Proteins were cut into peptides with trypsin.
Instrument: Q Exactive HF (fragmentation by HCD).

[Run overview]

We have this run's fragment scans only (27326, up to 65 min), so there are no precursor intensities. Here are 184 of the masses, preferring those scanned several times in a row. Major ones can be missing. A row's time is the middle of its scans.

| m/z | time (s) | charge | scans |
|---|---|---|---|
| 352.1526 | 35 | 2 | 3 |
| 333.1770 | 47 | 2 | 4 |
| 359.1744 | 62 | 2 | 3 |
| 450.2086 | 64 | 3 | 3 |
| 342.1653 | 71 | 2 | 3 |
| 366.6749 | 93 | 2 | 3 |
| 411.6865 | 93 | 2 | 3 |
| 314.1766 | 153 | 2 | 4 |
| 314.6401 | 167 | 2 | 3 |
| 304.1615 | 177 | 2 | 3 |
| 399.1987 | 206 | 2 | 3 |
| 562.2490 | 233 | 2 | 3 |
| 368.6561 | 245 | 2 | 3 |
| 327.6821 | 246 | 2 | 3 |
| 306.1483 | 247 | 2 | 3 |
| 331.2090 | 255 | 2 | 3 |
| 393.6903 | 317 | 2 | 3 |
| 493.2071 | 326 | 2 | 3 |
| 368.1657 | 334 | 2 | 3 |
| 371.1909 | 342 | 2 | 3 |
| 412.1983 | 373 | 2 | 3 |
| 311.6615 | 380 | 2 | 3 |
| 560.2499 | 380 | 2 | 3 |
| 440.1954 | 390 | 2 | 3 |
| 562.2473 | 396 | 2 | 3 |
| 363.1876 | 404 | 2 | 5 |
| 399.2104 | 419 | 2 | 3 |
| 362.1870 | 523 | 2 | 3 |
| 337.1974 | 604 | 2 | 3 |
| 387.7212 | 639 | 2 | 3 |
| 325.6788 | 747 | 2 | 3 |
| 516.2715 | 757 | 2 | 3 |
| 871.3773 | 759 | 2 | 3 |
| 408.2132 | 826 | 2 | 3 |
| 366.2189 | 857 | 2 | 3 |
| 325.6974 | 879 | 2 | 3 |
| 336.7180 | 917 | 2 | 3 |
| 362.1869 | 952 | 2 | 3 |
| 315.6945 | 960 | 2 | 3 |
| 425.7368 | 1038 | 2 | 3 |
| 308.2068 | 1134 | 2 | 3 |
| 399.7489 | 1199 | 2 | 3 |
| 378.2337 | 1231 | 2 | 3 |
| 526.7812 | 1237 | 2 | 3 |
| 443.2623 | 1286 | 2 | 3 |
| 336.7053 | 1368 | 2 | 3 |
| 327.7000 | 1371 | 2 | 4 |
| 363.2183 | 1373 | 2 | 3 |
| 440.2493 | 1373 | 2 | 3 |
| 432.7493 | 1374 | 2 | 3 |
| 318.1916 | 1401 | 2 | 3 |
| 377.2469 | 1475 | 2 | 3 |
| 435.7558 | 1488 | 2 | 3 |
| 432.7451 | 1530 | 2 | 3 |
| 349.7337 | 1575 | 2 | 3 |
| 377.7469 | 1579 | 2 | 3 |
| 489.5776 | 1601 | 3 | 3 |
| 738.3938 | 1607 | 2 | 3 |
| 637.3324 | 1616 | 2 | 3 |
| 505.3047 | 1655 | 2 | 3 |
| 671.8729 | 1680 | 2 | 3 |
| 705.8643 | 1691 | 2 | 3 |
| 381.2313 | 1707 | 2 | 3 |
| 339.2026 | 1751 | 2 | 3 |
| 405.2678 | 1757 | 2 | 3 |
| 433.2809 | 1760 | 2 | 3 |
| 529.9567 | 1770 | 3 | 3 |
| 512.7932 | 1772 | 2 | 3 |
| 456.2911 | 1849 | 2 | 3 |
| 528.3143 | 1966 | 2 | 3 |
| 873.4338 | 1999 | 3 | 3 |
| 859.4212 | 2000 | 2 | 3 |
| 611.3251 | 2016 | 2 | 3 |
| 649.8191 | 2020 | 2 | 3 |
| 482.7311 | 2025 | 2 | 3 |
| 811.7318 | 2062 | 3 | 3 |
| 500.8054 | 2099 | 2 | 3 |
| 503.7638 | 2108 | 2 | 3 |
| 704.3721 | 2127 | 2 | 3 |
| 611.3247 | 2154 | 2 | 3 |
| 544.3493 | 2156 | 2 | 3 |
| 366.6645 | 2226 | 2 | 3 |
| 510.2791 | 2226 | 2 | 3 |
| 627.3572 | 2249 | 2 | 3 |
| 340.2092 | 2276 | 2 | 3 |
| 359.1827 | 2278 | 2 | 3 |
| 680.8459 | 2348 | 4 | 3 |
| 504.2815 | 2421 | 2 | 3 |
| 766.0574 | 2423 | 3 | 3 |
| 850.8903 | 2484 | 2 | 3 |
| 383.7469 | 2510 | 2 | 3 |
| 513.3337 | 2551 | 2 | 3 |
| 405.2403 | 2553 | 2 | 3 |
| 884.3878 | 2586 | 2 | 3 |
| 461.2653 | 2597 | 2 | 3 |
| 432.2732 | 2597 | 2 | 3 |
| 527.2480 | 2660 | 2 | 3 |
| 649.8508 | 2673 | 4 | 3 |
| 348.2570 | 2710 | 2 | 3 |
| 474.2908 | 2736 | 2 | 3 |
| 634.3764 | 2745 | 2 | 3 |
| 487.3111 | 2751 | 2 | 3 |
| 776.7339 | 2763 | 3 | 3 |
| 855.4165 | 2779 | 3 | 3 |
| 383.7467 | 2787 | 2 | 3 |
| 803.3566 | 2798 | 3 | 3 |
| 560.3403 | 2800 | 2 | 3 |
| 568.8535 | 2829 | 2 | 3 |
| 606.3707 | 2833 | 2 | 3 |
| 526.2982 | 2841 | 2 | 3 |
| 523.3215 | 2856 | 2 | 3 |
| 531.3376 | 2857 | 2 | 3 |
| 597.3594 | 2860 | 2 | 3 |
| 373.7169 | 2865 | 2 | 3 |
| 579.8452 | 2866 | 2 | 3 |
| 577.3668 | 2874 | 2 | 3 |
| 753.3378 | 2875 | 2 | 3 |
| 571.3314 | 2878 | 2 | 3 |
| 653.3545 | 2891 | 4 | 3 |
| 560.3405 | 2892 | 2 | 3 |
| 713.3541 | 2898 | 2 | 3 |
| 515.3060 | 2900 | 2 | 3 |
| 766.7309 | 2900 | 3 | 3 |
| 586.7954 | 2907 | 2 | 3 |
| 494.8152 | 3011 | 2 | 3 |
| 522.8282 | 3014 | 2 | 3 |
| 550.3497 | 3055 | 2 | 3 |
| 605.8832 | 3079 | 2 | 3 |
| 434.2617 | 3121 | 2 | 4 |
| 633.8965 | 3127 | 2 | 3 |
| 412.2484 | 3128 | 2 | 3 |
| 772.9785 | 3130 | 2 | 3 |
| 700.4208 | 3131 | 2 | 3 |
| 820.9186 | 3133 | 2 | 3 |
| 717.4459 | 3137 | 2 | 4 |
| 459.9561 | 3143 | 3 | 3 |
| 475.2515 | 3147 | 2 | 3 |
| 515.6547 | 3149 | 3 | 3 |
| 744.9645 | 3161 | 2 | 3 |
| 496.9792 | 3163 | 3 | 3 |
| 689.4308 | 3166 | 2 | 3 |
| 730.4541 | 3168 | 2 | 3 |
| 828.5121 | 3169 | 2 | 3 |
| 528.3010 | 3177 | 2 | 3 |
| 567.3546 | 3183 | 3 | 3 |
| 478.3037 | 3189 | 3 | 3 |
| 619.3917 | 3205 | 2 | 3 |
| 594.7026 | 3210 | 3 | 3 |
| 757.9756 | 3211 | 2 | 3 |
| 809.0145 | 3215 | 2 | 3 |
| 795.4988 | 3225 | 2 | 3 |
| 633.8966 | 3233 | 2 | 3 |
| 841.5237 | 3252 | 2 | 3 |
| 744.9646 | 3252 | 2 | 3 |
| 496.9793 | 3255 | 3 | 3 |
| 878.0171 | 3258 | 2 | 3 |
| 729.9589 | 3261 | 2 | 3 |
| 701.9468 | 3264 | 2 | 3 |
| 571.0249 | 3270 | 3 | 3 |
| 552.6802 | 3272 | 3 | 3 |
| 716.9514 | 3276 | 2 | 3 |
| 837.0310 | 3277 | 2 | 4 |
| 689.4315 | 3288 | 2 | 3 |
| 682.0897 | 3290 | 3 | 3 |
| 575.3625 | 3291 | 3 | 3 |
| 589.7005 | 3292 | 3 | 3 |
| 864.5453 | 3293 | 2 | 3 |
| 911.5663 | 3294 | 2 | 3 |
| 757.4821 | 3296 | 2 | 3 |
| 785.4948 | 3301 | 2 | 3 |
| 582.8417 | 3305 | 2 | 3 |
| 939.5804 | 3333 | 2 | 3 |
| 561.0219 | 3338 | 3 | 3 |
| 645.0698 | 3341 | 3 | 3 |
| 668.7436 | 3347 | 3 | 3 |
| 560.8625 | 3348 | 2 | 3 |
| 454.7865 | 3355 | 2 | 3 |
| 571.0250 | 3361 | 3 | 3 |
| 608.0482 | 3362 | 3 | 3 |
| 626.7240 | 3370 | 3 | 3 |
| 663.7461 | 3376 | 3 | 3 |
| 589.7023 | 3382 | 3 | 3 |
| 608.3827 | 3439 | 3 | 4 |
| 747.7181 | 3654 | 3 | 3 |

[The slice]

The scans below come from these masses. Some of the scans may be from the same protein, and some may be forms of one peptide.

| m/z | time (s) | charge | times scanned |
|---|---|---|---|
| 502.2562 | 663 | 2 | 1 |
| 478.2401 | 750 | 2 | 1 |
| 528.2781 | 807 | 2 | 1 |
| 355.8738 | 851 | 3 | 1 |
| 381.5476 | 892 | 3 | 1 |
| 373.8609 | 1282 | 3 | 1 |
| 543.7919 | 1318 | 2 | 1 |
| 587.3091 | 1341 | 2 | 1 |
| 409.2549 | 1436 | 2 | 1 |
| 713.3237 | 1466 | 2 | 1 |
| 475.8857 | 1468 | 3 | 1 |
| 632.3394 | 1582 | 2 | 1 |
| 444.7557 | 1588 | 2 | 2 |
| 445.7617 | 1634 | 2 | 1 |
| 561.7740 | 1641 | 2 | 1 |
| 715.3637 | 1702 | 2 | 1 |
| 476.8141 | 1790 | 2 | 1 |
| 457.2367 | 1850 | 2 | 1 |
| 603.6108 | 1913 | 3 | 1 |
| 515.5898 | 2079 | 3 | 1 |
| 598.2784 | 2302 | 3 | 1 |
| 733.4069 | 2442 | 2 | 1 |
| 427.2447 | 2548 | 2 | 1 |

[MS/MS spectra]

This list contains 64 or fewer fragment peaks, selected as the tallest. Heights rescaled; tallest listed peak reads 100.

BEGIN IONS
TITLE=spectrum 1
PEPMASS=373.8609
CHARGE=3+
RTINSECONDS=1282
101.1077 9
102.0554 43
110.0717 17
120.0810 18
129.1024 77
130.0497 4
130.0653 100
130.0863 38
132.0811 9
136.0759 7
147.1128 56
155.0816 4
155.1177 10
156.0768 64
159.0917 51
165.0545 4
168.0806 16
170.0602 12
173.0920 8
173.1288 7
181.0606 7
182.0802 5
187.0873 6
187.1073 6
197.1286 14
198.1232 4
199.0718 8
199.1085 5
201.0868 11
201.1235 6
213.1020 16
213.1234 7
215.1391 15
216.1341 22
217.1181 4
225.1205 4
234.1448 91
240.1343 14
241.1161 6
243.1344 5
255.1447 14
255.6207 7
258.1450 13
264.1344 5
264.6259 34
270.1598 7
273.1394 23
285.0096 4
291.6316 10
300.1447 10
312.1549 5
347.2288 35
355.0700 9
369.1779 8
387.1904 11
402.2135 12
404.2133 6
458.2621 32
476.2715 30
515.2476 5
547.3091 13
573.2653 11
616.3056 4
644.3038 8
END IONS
Top hit: KEEWAELSK
Conf.: 99%
Assignments: 147.1128 y1, 234.1448 y2, 347.2288 y3, 476.2715 y4, 547.3091 y5, 258.1450 b2, 387.1904 b3, 573.2653 b4, 644.3038 b5, 129.1024 y1-18, 130.0863 y1-17, 216.1341 y2-18, 217.1181 y2-17, 458.2621 y4-18, 240.1343 b2-18, 241.1161 b2-17, 369.1779 b3-18, 101.1077 a1, 616.3056 a5, 173.0920 internal AE-28, 173.1288 internal LS-28, 201.0868 internal AE, 201.1235 internal LS, 215.1391 internal EL-28, 243.1344 internal EL, 102.0554 immonium E, 159.0917 immonium W

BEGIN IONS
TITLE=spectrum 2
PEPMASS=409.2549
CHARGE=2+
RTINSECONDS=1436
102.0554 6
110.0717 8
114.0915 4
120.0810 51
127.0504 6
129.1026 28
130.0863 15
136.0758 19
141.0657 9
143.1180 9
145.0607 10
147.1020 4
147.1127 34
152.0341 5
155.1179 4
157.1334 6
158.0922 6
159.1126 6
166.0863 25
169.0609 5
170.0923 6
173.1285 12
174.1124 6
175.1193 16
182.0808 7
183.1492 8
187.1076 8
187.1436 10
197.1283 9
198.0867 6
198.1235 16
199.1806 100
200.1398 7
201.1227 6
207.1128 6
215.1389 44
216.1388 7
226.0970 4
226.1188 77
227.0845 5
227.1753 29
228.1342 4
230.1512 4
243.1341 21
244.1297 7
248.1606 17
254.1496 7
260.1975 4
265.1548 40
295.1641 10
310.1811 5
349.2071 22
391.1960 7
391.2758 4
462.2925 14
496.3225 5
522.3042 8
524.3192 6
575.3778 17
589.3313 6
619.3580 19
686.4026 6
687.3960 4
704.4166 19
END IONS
Top hit: IEILTTK
Conf.: 99%
Assignments: 147.1127 y1, 248.1606 y2, 349.2071 y3, 462.2925 y4, 575.3778 y5, 704.4166 y6, 243.1341 b2, 129.1026 y1-18, 130.0863 y1-17, 230.1512 y2-18, 686.4026 y6-18, 687.3960 y6-17, 215.1389 a2, 102.0554 immonium E

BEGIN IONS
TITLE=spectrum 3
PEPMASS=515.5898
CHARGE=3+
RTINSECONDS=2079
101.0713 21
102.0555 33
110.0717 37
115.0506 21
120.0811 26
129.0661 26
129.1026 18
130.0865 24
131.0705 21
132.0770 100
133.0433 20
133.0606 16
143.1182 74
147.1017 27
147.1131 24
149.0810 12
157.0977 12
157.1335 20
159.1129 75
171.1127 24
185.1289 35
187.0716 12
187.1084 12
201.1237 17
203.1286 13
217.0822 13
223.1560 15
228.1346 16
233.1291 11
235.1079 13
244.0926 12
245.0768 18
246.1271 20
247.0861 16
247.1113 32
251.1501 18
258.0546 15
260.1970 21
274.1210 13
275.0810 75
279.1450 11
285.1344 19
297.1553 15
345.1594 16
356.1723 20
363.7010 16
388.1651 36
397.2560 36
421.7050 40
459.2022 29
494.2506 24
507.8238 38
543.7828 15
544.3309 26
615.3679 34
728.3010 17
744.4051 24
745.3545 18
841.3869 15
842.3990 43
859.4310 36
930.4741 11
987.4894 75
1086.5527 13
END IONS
Top hit: NC(cam)LAVGADEAFHIK
Conf.: 99%
Assignments: 147.1131 y1, 260.1970 y2, 397.2560 y3, 615.3679 y5, 744.4051 y6, 859.4310 y7, 930.4741 y8, 987.4894 y9, 494.2506 y9^2, 1086.5527 y10, 543.7828 y10^2, 275.0810 b2, 388.1651 b3, 459.2022 b4, 129.1026 y1-18, 130.0865 y1-17, 363.7010 y6-18^2, 842.3990 y7-17, 421.7050 y7-17^2, 258.0546 b2-17, 247.0861 a2, 101.0713 internal GA-28, 129.0661 internal GA, 143.1182 internal AV-28, 157.0977 internal VG, 157.1335 internal LA-28, 171.1127 internal AV, 185.1289 internal LA, 187.0716 internal AD, 217.0822 internal DE-28, 223.1560 internal HI-28, 228.1346 internal AVG, 244.0926 internal GAD, 245.0768 internal DE, 246.1271 internal C(cam)L-28, 251.1501 internal HI, 274.1210 internal C(cam)L, 285.1344 internal FH, 345.1594 internal C(cam)LA, 356.1723 internal AFH, 102.0555 immonium E, 110.0717 immonium H, 120.0811 immonium F, 133.0433 immonium C(cam)

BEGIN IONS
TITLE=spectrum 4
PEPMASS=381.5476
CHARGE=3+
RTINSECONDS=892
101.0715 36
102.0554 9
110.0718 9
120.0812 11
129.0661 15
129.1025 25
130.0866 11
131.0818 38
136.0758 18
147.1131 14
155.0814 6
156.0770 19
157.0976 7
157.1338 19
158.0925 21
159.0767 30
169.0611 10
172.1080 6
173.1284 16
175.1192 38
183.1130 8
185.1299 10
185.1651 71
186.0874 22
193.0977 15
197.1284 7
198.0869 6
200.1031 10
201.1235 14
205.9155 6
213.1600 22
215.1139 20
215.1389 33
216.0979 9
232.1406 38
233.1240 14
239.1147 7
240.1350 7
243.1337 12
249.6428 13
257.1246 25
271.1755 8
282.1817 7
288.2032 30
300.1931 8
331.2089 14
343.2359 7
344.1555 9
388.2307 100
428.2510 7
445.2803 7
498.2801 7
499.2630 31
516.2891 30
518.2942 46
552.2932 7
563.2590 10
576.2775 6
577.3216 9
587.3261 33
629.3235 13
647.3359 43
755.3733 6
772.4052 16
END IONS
Top hit: VLSAGQAQGVGR
Conf.: 99%
Assignments: 175.1192 y1, 232.1406 y2, 331.2089 y3, 388.2307 y4, 516.2891 y5, 587.3261 y6, 772.4052 y8, 213.1600 b2, 300.1931 b3, 428.2510 b5, 158.0925 y1-17, 215.1139 y2-17, 499.2630 y5-17, 755.3733 y8-17, 282.1817 b3-18, 185.1651 a2, 198.0869 internal SAG-18, 216.0979 internal SAG, 257.1246 internal AGQ, 344.1555 internal SAGQ, 101.0715 immonium Q

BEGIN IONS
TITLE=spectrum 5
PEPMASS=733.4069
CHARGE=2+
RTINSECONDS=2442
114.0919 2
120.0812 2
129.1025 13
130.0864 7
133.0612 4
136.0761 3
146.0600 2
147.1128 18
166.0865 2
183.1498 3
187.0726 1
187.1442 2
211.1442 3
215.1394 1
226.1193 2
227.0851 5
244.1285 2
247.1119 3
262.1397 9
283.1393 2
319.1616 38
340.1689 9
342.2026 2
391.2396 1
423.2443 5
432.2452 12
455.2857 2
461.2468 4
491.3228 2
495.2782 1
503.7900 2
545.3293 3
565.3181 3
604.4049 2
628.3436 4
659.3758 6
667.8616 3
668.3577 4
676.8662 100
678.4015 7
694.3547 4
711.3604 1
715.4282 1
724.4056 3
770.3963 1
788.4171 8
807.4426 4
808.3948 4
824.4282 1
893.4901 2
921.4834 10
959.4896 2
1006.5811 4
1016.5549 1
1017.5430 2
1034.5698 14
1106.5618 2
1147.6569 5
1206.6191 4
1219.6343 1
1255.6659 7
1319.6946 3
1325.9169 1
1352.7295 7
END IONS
Top hit: FKIVGFDNLIGDK
Conf.: 35%
Alternative assignments: FKIVGFDNLIDGK, probability 20%
Assignments (top candidate): 147.1128 y1, 262.1397 y2, 319.1616 y3, 432.2452 y4, 545.3293 y5, 659.3758 y6, 807.4426 b7, 921.4834 b8, 461.2468 b8^2, 1034.5698 b9, 1147.6569 b10, 1319.6946 b12, 129.1025 y1-18, 130.0864 y1-17, 244.1285 y2-18, 1016.5549 b9-18, 1017.5430 b9-17, 565.3181 b10-18^2, 893.4901 a8, 724.4056 p-18^2, 120.0812 immonium F

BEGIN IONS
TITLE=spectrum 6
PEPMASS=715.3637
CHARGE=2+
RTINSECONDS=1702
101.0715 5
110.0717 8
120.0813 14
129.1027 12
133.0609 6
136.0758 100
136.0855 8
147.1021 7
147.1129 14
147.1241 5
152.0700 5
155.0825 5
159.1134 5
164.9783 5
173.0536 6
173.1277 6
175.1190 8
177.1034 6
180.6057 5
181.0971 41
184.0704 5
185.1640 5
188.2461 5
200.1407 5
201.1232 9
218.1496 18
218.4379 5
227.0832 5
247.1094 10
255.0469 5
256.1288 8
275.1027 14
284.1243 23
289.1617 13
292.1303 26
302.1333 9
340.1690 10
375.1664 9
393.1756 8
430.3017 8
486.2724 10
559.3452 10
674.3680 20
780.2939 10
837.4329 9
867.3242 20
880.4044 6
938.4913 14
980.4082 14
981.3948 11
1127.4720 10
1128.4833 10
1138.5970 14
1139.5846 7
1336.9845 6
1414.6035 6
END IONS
Top hit: YQTVTYN(deam)EVLAK
Conf.: 99%
Assignments: 147.1129 y1, 218.1496 y2, 430.3017 y4, 559.3452 y5, 674.3680 y6, 837.4329 y7, 938.4913 y8, 1138.5970 y10, 292.1303 b2, 393.1756 b3, 129.1027 y1-18, 200.1407 y2-18, 201.1232 y2-17, 275.1027 b2-17, 375.1664 b3-18, 101.0715 immonium Q, 136.0758 immonium Y

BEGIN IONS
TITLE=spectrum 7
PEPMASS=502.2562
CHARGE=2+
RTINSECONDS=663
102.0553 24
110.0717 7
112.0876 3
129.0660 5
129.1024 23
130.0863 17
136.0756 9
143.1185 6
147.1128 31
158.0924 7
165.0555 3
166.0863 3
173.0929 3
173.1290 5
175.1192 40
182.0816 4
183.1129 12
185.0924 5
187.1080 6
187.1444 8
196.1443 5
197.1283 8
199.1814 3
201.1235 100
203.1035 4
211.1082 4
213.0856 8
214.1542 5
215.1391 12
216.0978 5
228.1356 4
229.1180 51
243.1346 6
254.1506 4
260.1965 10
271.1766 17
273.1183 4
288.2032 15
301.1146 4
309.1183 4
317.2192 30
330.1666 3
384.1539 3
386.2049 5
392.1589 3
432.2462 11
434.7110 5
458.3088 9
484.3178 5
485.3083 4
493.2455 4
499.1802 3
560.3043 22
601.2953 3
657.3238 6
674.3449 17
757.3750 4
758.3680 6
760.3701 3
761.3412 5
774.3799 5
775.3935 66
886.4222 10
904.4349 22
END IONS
Top hit: VETNGADGIK
Conf.: 99%
Assignments: 147.1128 y1, 260.1965 y2, 317.2192 y3, 432.2462 y4, 560.3043 y6, 674.3449 y7, 775.3935 y8, 904.4349 y9, 229.1180 b2, 330.1666 b3, 129.1024 y1-18, 130.0863 y1-17, 657.3238 y7-17, 757.3750 y8-18, 758.3680 y8-17, 886.4222 y9-18, 211.1082 b2-18, 201.1235 a2, 493.2455 p-18^2, 129.0660 internal GA, 216.0978 internal TN, 273.1183 internal TNG, 301.1146 internal GADG, 102.0553 immonium E

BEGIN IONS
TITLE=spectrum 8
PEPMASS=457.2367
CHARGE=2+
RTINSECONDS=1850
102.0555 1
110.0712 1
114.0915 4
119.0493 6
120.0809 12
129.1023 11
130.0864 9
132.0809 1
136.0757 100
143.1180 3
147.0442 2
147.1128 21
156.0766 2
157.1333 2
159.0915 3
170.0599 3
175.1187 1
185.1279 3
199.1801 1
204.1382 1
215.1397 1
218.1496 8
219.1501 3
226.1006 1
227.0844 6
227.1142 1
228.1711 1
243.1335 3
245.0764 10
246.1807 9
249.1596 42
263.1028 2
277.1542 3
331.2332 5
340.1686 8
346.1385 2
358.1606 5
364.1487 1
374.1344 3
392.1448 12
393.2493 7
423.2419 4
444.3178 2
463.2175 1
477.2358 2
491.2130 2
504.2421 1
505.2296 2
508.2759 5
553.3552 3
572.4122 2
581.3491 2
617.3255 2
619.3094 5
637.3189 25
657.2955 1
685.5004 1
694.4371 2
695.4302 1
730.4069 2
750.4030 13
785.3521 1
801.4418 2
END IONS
Top hit: YIEDFVK
Conf.: 99%
Assignments: 147.1128 y1, 246.1807 y2, 393.2493 y3, 508.2759 y4, 637.3189 y5, 750.4030 y6, 277.1542 b2, 129.1023 y1-18, 130.0864 y1-17, 228.1711 y2-18, 619.3094 y5-18, 249.1596 a2, 215.1397 internal IE-28, 243.1335 internal IE, 245.0764 internal ED, 263.1028 internal DF, 358.1606 internal IED, 374.1344 internal EDF-18, 392.1448 internal EDF, 491.2130 internal EDFV, 505.2296 internal IEDF, 102.0555 immonium E, 120.0809 immonium F, 136.0757 immonium Y

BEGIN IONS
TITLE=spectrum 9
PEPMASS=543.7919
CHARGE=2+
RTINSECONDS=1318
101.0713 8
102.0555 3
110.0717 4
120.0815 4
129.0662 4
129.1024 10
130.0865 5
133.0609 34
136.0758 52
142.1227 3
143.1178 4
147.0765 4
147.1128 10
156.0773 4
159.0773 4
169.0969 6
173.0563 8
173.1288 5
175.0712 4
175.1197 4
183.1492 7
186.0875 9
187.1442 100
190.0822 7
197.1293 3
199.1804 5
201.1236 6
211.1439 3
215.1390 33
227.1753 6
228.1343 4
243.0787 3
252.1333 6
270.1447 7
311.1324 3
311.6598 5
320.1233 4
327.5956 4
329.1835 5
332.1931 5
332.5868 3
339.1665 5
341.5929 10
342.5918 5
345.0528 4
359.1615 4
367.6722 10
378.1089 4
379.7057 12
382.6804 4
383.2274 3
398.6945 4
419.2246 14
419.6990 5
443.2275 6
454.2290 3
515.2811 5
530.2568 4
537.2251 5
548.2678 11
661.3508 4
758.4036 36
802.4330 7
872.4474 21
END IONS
Top hit: TLNPLESGQK
Conf.: 99%
Assignments: 147.1128 y1, 332.1931 y3, 419.2246 y4, 548.2678 y5, 661.3508 y6, 758.4036 y7, 379.7057 y7^2, 872.4474 y8, 215.1390 b2, 329.1835 b3, 129.1024 y1-18, 130.0865 y1-17, 530.2568 y5-18, 197.1293 b2-18, 187.1442 a2, 183.1492 internal PL-28, 186.0875 internal GQ, 211.1439 internal PL, 228.1343 internal LN, 454.2290 internal NPLE, 101.0713 immonium Q, 102.0555 immonium E

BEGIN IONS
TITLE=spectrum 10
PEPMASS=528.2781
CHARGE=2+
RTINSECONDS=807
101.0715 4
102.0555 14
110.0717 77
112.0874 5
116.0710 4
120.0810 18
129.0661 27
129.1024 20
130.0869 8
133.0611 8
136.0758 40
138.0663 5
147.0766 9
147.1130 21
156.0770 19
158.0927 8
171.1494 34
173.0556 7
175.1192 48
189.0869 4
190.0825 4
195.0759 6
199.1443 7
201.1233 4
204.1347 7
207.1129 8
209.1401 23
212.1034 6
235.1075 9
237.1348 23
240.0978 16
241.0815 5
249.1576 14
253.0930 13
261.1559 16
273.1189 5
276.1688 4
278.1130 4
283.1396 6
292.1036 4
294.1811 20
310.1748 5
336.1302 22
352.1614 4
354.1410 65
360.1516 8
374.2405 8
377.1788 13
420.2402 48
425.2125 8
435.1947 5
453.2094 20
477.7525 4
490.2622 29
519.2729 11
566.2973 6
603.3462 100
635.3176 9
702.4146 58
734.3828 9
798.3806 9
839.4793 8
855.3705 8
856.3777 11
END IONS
Top hit: TDHVIISDR
Conf.: 99%
Assignments: 175.1192 y1, 377.1788 y3, 490.2622 y4, 603.3462 y5, 702.4146 y6, 839.4793 y7, 420.2402 y7^2, 477.7525 y8^2, 354.1410 b3, 453.2094 b4, 566.2973 b5, 158.0927 y1-17, 273.1189 y2-17, 360.1516 y3-17, 336.1302 b3-18, 435.1947 b4-18, 189.0869 a2, 425.2125 a4, 519.2729 p-18^2, 201.1233 internal IS, 209.1401 internal HV-28, 237.1348 internal HV, 253.0930 internal DH, 352.1614 internal DHV, 110.0717 immonium H, 112.0874 immonium R-17

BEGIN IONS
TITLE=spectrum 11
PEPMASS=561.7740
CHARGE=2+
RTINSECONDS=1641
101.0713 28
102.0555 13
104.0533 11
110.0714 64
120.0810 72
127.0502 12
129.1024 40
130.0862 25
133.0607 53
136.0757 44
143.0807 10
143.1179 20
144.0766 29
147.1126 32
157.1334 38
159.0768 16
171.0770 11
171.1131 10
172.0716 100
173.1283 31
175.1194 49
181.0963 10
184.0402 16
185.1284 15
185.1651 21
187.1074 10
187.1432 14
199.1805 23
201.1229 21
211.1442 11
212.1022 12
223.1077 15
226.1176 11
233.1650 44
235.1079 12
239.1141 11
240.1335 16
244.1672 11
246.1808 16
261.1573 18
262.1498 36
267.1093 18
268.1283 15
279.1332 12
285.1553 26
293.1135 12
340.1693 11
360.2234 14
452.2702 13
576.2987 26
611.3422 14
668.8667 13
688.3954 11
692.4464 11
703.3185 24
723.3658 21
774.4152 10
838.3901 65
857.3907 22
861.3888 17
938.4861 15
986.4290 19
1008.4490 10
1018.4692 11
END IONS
Top hit: NGIDFSENVK
Conf.: 99%
Assignments: 147.1126 y1, 246.1808 y2, 360.2234 y3, 576.2987 y5, 723.3658 y6, 838.3901 y7, 172.0716 b2, 285.1553 b3, 129.1024 y1-18, 130.0862 y1-17, 268.1283 b3-17, 144.0766 a2, 102.0555 immonium E, 120.0810 immonium F

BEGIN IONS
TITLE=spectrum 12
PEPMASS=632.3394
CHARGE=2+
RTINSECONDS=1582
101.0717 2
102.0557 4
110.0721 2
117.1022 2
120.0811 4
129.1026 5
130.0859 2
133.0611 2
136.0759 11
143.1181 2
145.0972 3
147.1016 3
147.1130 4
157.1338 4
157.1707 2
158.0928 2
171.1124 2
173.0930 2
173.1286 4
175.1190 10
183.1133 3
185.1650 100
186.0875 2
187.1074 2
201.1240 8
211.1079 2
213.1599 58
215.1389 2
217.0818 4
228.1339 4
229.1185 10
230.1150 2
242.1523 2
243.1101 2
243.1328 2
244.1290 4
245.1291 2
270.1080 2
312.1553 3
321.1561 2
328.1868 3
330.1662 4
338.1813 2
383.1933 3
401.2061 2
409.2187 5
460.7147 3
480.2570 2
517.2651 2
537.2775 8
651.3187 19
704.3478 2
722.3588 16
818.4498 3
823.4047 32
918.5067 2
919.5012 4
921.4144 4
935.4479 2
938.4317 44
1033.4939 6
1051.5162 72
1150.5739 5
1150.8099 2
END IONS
Top hit: IVLDTANGAAYR
Conf.: 99%
Assignments: 175.1190 y1, 338.1813 y2, 409.2187 y3, 480.2570 y4, 537.2775 y5, 651.3187 y6, 722.3588 y7, 823.4047 y8, 938.4317 y9, 1051.5162 y10, 1150.5739 y11, 213.1599 b2, 158.0928 y1-17, 321.1561 y2-17, 460.7147 y9-18^2, 185.1650 a2, 145.0972 internal TA-28, 173.0930 internal TA, 186.0875 internal AN, 201.1240 internal LD-28, 217.0818 internal DT, 229.1185 internal LD, 243.1101 internal ANG, 312.1553 internal LDT-18, 328.1868 internal VLD, 330.1662 internal LDT, 136.0759 immonium Y

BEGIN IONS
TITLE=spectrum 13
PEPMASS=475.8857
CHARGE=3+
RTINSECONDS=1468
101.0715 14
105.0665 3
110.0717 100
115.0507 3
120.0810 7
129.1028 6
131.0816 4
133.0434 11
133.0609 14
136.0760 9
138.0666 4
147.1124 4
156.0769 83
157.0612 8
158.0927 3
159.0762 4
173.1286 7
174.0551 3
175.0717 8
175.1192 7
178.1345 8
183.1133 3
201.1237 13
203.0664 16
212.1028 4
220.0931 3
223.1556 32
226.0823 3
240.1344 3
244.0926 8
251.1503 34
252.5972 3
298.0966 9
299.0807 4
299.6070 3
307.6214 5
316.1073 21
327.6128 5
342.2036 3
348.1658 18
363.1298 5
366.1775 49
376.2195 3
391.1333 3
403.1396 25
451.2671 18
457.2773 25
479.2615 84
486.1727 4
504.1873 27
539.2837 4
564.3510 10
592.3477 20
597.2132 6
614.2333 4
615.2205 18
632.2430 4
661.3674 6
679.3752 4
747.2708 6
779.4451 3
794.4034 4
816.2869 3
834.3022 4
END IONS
Top hit: HIDLLSDQTSC(cam)H
Conf.: 99%
Assignments: 156.0769 y1, 316.1073 y2, 403.1396 y3, 504.1873 y4, 252.5972 y4^2, 632.2430 y5, 747.2708 y6, 834.3022 y7, 251.1503 b2, 366.1775 b3, 479.2615 b4, 240.1344 b4^2, 592.3477 b5, 679.3752 b6, 794.4034 b7, 138.0666 y1-18, 298.0966 y2-18, 486.1727 y4-18, 614.2333 y5-18, 615.2205 y5-17, 307.6214 y5-18^2, 816.2869 y7-18, 348.1658 b3-18, 661.3674 b6-18, 223.1556 a2, 451.2671 a4, 564.3510 a5, 173.1286 internal LS-28, 175.0717 internal SD-28, 183.1133 internal LS-18, 201.1237 internal LS, 203.0664 internal SD, 244.0926 internal DQ, 342.2036 internal IDL, 101.0715 immonium Q, 110.0717 immonium H, 133.0434 immonium C(cam)

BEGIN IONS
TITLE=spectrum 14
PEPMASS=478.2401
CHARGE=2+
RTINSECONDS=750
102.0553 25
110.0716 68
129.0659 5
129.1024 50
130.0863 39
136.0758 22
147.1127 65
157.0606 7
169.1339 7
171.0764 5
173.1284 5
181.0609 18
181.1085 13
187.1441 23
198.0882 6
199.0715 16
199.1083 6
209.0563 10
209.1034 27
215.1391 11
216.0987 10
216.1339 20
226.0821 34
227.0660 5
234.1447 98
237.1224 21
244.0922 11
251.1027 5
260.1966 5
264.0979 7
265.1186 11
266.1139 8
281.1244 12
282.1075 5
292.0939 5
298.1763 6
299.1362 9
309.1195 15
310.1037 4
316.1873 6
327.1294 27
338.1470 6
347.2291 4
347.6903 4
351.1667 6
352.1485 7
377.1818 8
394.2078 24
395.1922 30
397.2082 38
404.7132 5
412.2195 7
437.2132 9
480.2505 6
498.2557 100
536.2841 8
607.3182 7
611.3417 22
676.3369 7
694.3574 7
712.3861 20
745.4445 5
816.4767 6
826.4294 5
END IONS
Top hit: ENTITYSK
Conf.: 99%
Assignments: 147.1127 y1, 234.1447 y2, 397.2082 y3, 498.2557 y4, 611.3417 y5, 712.3861 y6, 826.4294 y7, 244.0922 b2, 129.1024 y1-18, 130.0863 y1-17, 216.1339 y2-18, 347.6903 y6-18^2, 404.7132 y7-18^2, 226.0821 b2-18, 227.0660 b2-17, 327.1294 b3-18, 102.0553 a1, 216.0987 a2, 187.1441 internal TI-28, 215.1391 internal TI, 237.1224 internal TY-28, 251.1027 internal YS, 265.1186 internal TY, 298.1763 internal TIT-18, 316.1873 internal TIT, 352.1485 internal TYS, 136.0758 immonium Y
Apparently also in the isolation window: HAEVVASIK (2+, m/z 477.28): 209.1034 b2, 260.1966 y2, 338.1470 b3, 347.2291 y3, 437.2132 b4, 536.2841 b5, 607.3182 b6, 745.4445 y7, 816.4767 y8

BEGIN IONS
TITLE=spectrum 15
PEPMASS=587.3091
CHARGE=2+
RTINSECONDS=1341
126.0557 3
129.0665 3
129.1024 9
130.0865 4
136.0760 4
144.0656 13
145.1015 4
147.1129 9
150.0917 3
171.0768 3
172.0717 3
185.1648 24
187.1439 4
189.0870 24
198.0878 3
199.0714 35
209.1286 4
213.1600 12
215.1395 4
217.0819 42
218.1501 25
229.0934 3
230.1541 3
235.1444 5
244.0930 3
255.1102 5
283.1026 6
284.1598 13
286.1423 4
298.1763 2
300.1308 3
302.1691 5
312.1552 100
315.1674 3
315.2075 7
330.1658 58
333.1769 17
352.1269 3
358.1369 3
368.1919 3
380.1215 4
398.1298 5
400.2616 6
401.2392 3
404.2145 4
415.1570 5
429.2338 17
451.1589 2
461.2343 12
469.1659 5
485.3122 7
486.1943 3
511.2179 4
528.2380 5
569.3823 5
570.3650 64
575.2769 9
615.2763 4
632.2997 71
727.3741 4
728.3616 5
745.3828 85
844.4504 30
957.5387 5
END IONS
Top hit: DTLVIGNGADAK
Conf.: 99%
Assignments: 147.1129 y1, 218.1501 y2, 333.1769 y3, 404.2145 y4, 461.2343 y5, 575.2769 y6, 632.2997 y7, 745.3828 y8, 844.4504 y9, 957.5387 y10, 217.0819 b2, 330.1658 b3, 429.2338 b4, 129.1024 y1-18, 130.0865 y1-17, 315.1674 y3-18, 615.2763 y7-17, 727.3741 y8-18, 728.3616 y8-17, 199.0714 b2-18, 312.1552 b3-18, 189.0870 a2, 302.1691 a3, 401.2392 a4, 129.0665 internal GA, 172.0717 internal GN, 185.1648 internal LV-28, 187.1439 internal TL-28, 213.1600 internal LV, 215.1395 internal TL, 229.0934 internal GNG, 244.0930 internal GAD, 300.1308 internal GNGA, 358.1369 internal NGAD

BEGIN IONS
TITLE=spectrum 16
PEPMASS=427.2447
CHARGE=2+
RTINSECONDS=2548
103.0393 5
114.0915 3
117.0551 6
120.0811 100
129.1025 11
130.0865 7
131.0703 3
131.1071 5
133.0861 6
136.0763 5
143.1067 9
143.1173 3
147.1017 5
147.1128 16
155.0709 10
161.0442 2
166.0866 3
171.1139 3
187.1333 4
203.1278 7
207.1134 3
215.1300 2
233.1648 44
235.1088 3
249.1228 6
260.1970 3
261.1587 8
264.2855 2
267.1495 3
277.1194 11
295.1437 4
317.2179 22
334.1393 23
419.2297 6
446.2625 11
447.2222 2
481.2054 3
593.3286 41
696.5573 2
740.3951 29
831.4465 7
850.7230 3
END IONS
Top hit: LFFEGLK
Conf.: 99%
Assignments: 147.1128 y1, 260.1970 y2, 317.2179 y3, 446.2625 y4, 593.3286 y5, 740.3951 y6, 261.1587 b2, 129.1025 y1-18, 130.0865 y1-17, 233.1648 a2, 143.1173 internal GL-28, 171.1139 internal GL, 249.1228 internal FE-28, 267.1495 internal FF-28, 277.1194 internal FE, 295.1437 internal FF, 334.1393 internal FEG, 447.2222 internal FEGL, 481.2054 internal FFEG, 120.0811 immonium F

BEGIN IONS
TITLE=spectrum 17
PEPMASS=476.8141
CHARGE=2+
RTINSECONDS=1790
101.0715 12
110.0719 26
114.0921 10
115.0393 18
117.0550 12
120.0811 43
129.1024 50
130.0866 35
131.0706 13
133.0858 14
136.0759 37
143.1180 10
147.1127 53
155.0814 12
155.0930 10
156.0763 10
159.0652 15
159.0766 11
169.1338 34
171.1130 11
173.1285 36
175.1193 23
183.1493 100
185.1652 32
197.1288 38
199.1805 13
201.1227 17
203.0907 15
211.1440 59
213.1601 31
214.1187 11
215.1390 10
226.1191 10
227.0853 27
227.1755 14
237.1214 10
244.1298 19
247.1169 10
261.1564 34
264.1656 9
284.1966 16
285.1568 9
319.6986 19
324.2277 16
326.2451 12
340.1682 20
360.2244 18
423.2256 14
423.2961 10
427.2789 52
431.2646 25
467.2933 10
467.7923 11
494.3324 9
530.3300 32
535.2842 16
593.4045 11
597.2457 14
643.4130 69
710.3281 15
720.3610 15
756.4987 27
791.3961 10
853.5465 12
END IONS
Top hit: VPIIVAVNK
Conf.: 99%
Assignments: 147.1127 y1, 261.1564 y2, 360.2244 y3, 431.2646 y4, 530.3300 y5, 643.4130 y6, 756.4987 y7, 853.5465 y8, 427.2789 y8^2, 197.1288 b2, 423.2961 b4, 593.4045 b6, 129.1024 y1-18, 130.0866 y1-17, 244.1298 y2-17, 169.1338 a2, 284.1966 internal IVA, 285.1568 internal AVN, 324.2277 internal PII, 326.2451 internal IIV, 494.3324 internal PIIVA

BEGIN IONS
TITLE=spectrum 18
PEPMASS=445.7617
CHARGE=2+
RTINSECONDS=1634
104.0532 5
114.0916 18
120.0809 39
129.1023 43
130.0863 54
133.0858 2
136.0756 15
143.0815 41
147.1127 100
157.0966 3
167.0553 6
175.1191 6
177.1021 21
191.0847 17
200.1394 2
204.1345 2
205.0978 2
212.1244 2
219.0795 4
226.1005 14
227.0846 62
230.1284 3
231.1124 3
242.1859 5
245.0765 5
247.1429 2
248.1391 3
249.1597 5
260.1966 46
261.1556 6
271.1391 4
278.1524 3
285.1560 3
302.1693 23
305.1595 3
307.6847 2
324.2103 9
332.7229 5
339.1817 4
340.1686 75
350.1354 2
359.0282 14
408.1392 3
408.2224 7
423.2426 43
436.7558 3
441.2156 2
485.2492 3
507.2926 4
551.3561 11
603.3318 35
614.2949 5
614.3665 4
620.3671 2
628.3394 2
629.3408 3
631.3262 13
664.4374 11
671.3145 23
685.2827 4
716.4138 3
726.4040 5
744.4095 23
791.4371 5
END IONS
Top hit: VGNIVFGGK
Conf.: 90%
Assignments: 147.1127 y1, 204.1345 y2, 261.1556 y3, 408.2224 y4, 507.2926 y5, 620.3671 y6, 791.4371 y8, 157.0966 b2, 271.1391 b3, 744.4095 b8, 130.0863 y1-17, 129.1023 a2, 436.7558 p-18^2, 285.1560 internal GNI, 120.0809 immonium F

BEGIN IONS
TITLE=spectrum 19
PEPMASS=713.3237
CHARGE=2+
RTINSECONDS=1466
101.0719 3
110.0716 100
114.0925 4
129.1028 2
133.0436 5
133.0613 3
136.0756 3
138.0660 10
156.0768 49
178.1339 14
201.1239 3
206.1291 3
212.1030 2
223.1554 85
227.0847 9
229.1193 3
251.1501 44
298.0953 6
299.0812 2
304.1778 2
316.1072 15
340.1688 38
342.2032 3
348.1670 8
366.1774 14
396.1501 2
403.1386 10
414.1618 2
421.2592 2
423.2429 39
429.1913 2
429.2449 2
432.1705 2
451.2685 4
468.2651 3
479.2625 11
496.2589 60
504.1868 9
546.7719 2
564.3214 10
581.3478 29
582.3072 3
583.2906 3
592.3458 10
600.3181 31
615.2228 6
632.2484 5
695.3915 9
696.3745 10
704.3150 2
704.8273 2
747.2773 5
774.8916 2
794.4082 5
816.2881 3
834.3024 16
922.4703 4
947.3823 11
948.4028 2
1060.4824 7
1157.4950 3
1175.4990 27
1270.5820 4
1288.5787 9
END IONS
The same neutral mass as scan 13, in a different charge state and at about the same time. The peaks in common include that scan's b7, y1, y2, y3, y4, y5, y6 and y7.
Top hit: HIDLLSDQTSC(cam)H
Conf.: 99%
Assignments: 156.0768 y1, 316.1072 y2, 403.1386 y3, 504.1868 y4, 632.2484 y5, 747.2773 y6, 834.3024 y7, 947.3823 y8, 1060.4824 y9, 1175.4990 y10, 1288.5787 y11, 251.1501 b2, 366.1774 b3, 479.2625 b4, 592.3458 b5, 794.4082 b7, 922.4703 b8, 1270.5820 b11, 138.0660 y1-18, 298.0953 y2-18, 615.2228 y5-17, 816.2881 y7-18, 1157.4950 y10-18, 348.1670 b3-18, 546.7719 b10-18^2, 223.1554 a2, 451.2685 a4, 704.3150 p-18^2, 201.1239 internal LS, 229.1193 internal ID, 342.2032 internal IDL, 432.1705 internal SDQT, 101.0719 immonium Q, 110.0716 immonium H, 133.0436 immonium C(cam)

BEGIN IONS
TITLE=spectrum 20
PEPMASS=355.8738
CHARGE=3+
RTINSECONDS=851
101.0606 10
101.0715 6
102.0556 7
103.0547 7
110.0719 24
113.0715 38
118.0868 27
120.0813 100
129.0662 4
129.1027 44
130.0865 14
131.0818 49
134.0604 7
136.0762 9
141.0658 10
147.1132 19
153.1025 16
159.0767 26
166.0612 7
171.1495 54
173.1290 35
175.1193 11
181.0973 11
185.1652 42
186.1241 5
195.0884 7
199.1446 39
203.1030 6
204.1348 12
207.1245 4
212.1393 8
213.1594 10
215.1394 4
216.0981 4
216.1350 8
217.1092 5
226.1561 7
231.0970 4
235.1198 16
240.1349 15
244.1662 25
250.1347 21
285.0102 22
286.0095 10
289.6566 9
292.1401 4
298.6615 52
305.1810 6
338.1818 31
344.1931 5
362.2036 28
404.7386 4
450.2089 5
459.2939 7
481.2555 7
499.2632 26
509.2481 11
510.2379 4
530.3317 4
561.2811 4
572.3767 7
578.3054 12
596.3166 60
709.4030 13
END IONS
Top hit: GTVVLPHGTGK
Conf.: 99%
Assignments: 147.1132 y1, 204.1348 y2, 305.1810 y3, 362.2036 y4, 499.2632 y5, 250.1347 y5^2, 596.3166 y6, 298.6615 y6^2, 709.4030 y7, 404.7386 y8^2, 159.0767 b2, 129.1027 y1-18, 130.0865 y1-17, 186.1241 y2-18, 344.1931 y4-18, 481.2555 y5-18, 578.3054 y6-18, 289.6566 y6-18^2, 141.0658 b2-18, 240.1349 b3-18, 131.0818 a2, 216.0981 internal GTG, 292.1401 internal PHG, 450.2089 internal PHGTG, 110.0719 immonium H

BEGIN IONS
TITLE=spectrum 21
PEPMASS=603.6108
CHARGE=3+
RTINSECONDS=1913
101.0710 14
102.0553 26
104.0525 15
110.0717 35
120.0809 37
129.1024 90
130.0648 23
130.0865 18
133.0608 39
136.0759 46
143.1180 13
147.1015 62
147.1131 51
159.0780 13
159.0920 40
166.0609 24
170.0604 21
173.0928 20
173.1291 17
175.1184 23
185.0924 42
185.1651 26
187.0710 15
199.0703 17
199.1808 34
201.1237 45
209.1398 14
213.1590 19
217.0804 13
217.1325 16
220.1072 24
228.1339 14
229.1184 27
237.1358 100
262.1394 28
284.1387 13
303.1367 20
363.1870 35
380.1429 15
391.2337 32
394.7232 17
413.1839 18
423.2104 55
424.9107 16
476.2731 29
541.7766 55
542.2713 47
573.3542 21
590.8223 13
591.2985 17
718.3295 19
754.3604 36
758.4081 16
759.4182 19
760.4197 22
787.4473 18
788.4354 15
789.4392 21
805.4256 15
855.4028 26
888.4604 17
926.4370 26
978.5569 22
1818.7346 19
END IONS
Top hit: VHWPESM(ox)ATYDITDK
Conf.: 99%
Assignments: 147.1131 y1, 262.1394 y2, 363.1870 y3, 476.2731 y4, 591.2985 y5, 754.3604 y6, 855.4028 y7, 926.4370 y8, 237.1358 b2, 423.2104 b3, 129.1024 y1-18, 130.0865 y1-17, 173.0928 y3-18^2, 718.3295 b6-18, 209.1398 a2, 380.1429 internal TYD, 413.1839 internal WPE, 102.0553 immonium E, 104.0525 immonium M, 110.0717 immonium H, 136.0759 immonium Y, 159.0920 immonium W

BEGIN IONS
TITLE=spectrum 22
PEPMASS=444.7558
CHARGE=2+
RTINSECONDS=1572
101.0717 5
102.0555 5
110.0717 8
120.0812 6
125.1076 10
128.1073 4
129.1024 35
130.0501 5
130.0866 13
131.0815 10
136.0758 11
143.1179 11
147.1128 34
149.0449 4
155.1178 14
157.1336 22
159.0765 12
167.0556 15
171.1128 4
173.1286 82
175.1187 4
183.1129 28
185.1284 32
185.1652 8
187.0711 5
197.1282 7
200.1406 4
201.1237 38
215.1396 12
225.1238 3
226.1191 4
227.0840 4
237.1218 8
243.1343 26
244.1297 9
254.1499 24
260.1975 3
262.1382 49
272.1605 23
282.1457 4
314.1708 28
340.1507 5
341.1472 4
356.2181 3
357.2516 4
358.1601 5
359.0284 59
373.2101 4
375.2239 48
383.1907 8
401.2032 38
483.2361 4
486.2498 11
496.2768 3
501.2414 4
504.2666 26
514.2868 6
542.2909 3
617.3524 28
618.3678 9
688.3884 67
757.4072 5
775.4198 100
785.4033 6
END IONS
Top hit: LSALEIDK
Conf.: 99%
Assignments: 147.1128 y1, 262.1382 y2, 375.2239 y3, 504.2666 y4, 617.3524 y5, 688.3884 y6, 775.4198 y7, 201.1237 b2, 272.1605 b3, 514.2868 b5, 129.1024 y1-18, 130.0866 y1-17, 244.1297 y2-18, 757.4072 y7-18, 183.1129 b2-18, 254.1499 b3-18, 496.2768 b5-18, 173.1286 a2, 131.0815 internal SA-28, 157.1336 internal AL-28, 159.0765 internal SA, 185.1284 internal AL, 215.1396 internal LE-28, 225.1238 internal LE-18, 243.1343 internal LE, 314.1708 internal ALE, 340.1507 internal EID-18, 356.2181 internal LEI, 358.1601 internal EID, 401.2032 internal SALE, 102.0555 immonium E

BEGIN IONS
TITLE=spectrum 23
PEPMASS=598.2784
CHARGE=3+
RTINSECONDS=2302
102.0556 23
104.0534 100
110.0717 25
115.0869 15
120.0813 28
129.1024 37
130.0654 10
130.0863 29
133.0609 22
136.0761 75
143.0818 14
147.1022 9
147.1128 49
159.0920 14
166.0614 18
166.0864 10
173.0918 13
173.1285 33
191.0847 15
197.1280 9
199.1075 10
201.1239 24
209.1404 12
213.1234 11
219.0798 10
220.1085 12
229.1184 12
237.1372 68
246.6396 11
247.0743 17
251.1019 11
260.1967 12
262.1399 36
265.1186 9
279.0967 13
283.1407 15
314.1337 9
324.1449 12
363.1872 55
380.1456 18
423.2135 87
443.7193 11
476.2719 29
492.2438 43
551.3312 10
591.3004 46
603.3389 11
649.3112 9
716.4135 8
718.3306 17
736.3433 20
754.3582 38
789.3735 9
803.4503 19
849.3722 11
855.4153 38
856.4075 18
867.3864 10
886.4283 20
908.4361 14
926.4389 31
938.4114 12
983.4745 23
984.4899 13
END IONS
Against scan 21, the neutral mass is about 16.00 Da lighter. The peaks in common include scan 21's y1, y2, y3, y4, y5, y6, y7 and y8.
Top hit: VHWPESMATYDITDK
Conf.: 99%
Assignments: 147.1128 y1, 262.1399 y2, 363.1872 y3, 476.2719 y4, 591.3004 y5, 754.3582 y6, 855.4153 y7, 926.4389 y8, 237.1372 b2, 423.2135 b3, 649.3112 b5, 736.3433 b6, 867.3864 b7, 938.4114 b8, 129.1024 y1-18, 130.0863 y1-17, 173.0918 y3-18^2, 908.4361 y8-18, 718.3306 b6-18, 849.3722 b7-18, 209.1404 a2, 191.0847 internal SM-28, 201.1239 internal DI-28, 219.0798 internal SM, 229.1184 internal DI, 251.1019 internal YD-28, 265.1186 internal TY, 279.0967 internal YD, 314.1337 internal PES, 324.1449 internal HW, 380.1456 internal TYD, 102.0556 immonium E, 104.0534 immonium M, 110.0717 immonium H, 136.0761 immonium Y, 159.0920 immonium W

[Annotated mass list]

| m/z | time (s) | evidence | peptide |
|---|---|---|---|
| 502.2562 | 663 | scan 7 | VETNGADGIK |
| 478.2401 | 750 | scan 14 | ENTITYSK |
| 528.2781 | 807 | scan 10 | TDHVIISDR |
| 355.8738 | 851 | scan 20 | GTVVLPHGTGK |
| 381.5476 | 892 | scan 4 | VLSAGQAQGVGR |
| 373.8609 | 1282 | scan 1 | KEEWAELSK |
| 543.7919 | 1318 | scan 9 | TLNPLESGQK |
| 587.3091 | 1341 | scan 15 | DTLVIGNGADAK |
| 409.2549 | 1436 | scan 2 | IEILTTK |
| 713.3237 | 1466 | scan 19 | HIDLLSDQTSC(cam)H |
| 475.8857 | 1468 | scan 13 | HIDLLSDQTSC(cam)H |
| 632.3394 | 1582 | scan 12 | IVLDTANGAAYR |
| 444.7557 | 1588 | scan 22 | LSALEIDK |
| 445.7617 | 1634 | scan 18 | VGNIVFGGK |
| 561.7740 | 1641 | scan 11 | NGIDFSENVK |
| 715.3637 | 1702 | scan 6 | YQTVTYN(deam)EVLAK |
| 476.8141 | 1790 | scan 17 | VPIIVAVNK |
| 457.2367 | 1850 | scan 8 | YIEDFVK |
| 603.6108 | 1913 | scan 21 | VHWPESM(ox)ATYDITDK |
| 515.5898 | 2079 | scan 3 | NC(cam)LAVGADEAFHIK |
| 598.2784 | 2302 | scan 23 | VHWPESMATYDITDK |
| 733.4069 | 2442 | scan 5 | FKIVGFDNLIGDK (only a guess) |
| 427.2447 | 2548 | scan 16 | LFFEGLK |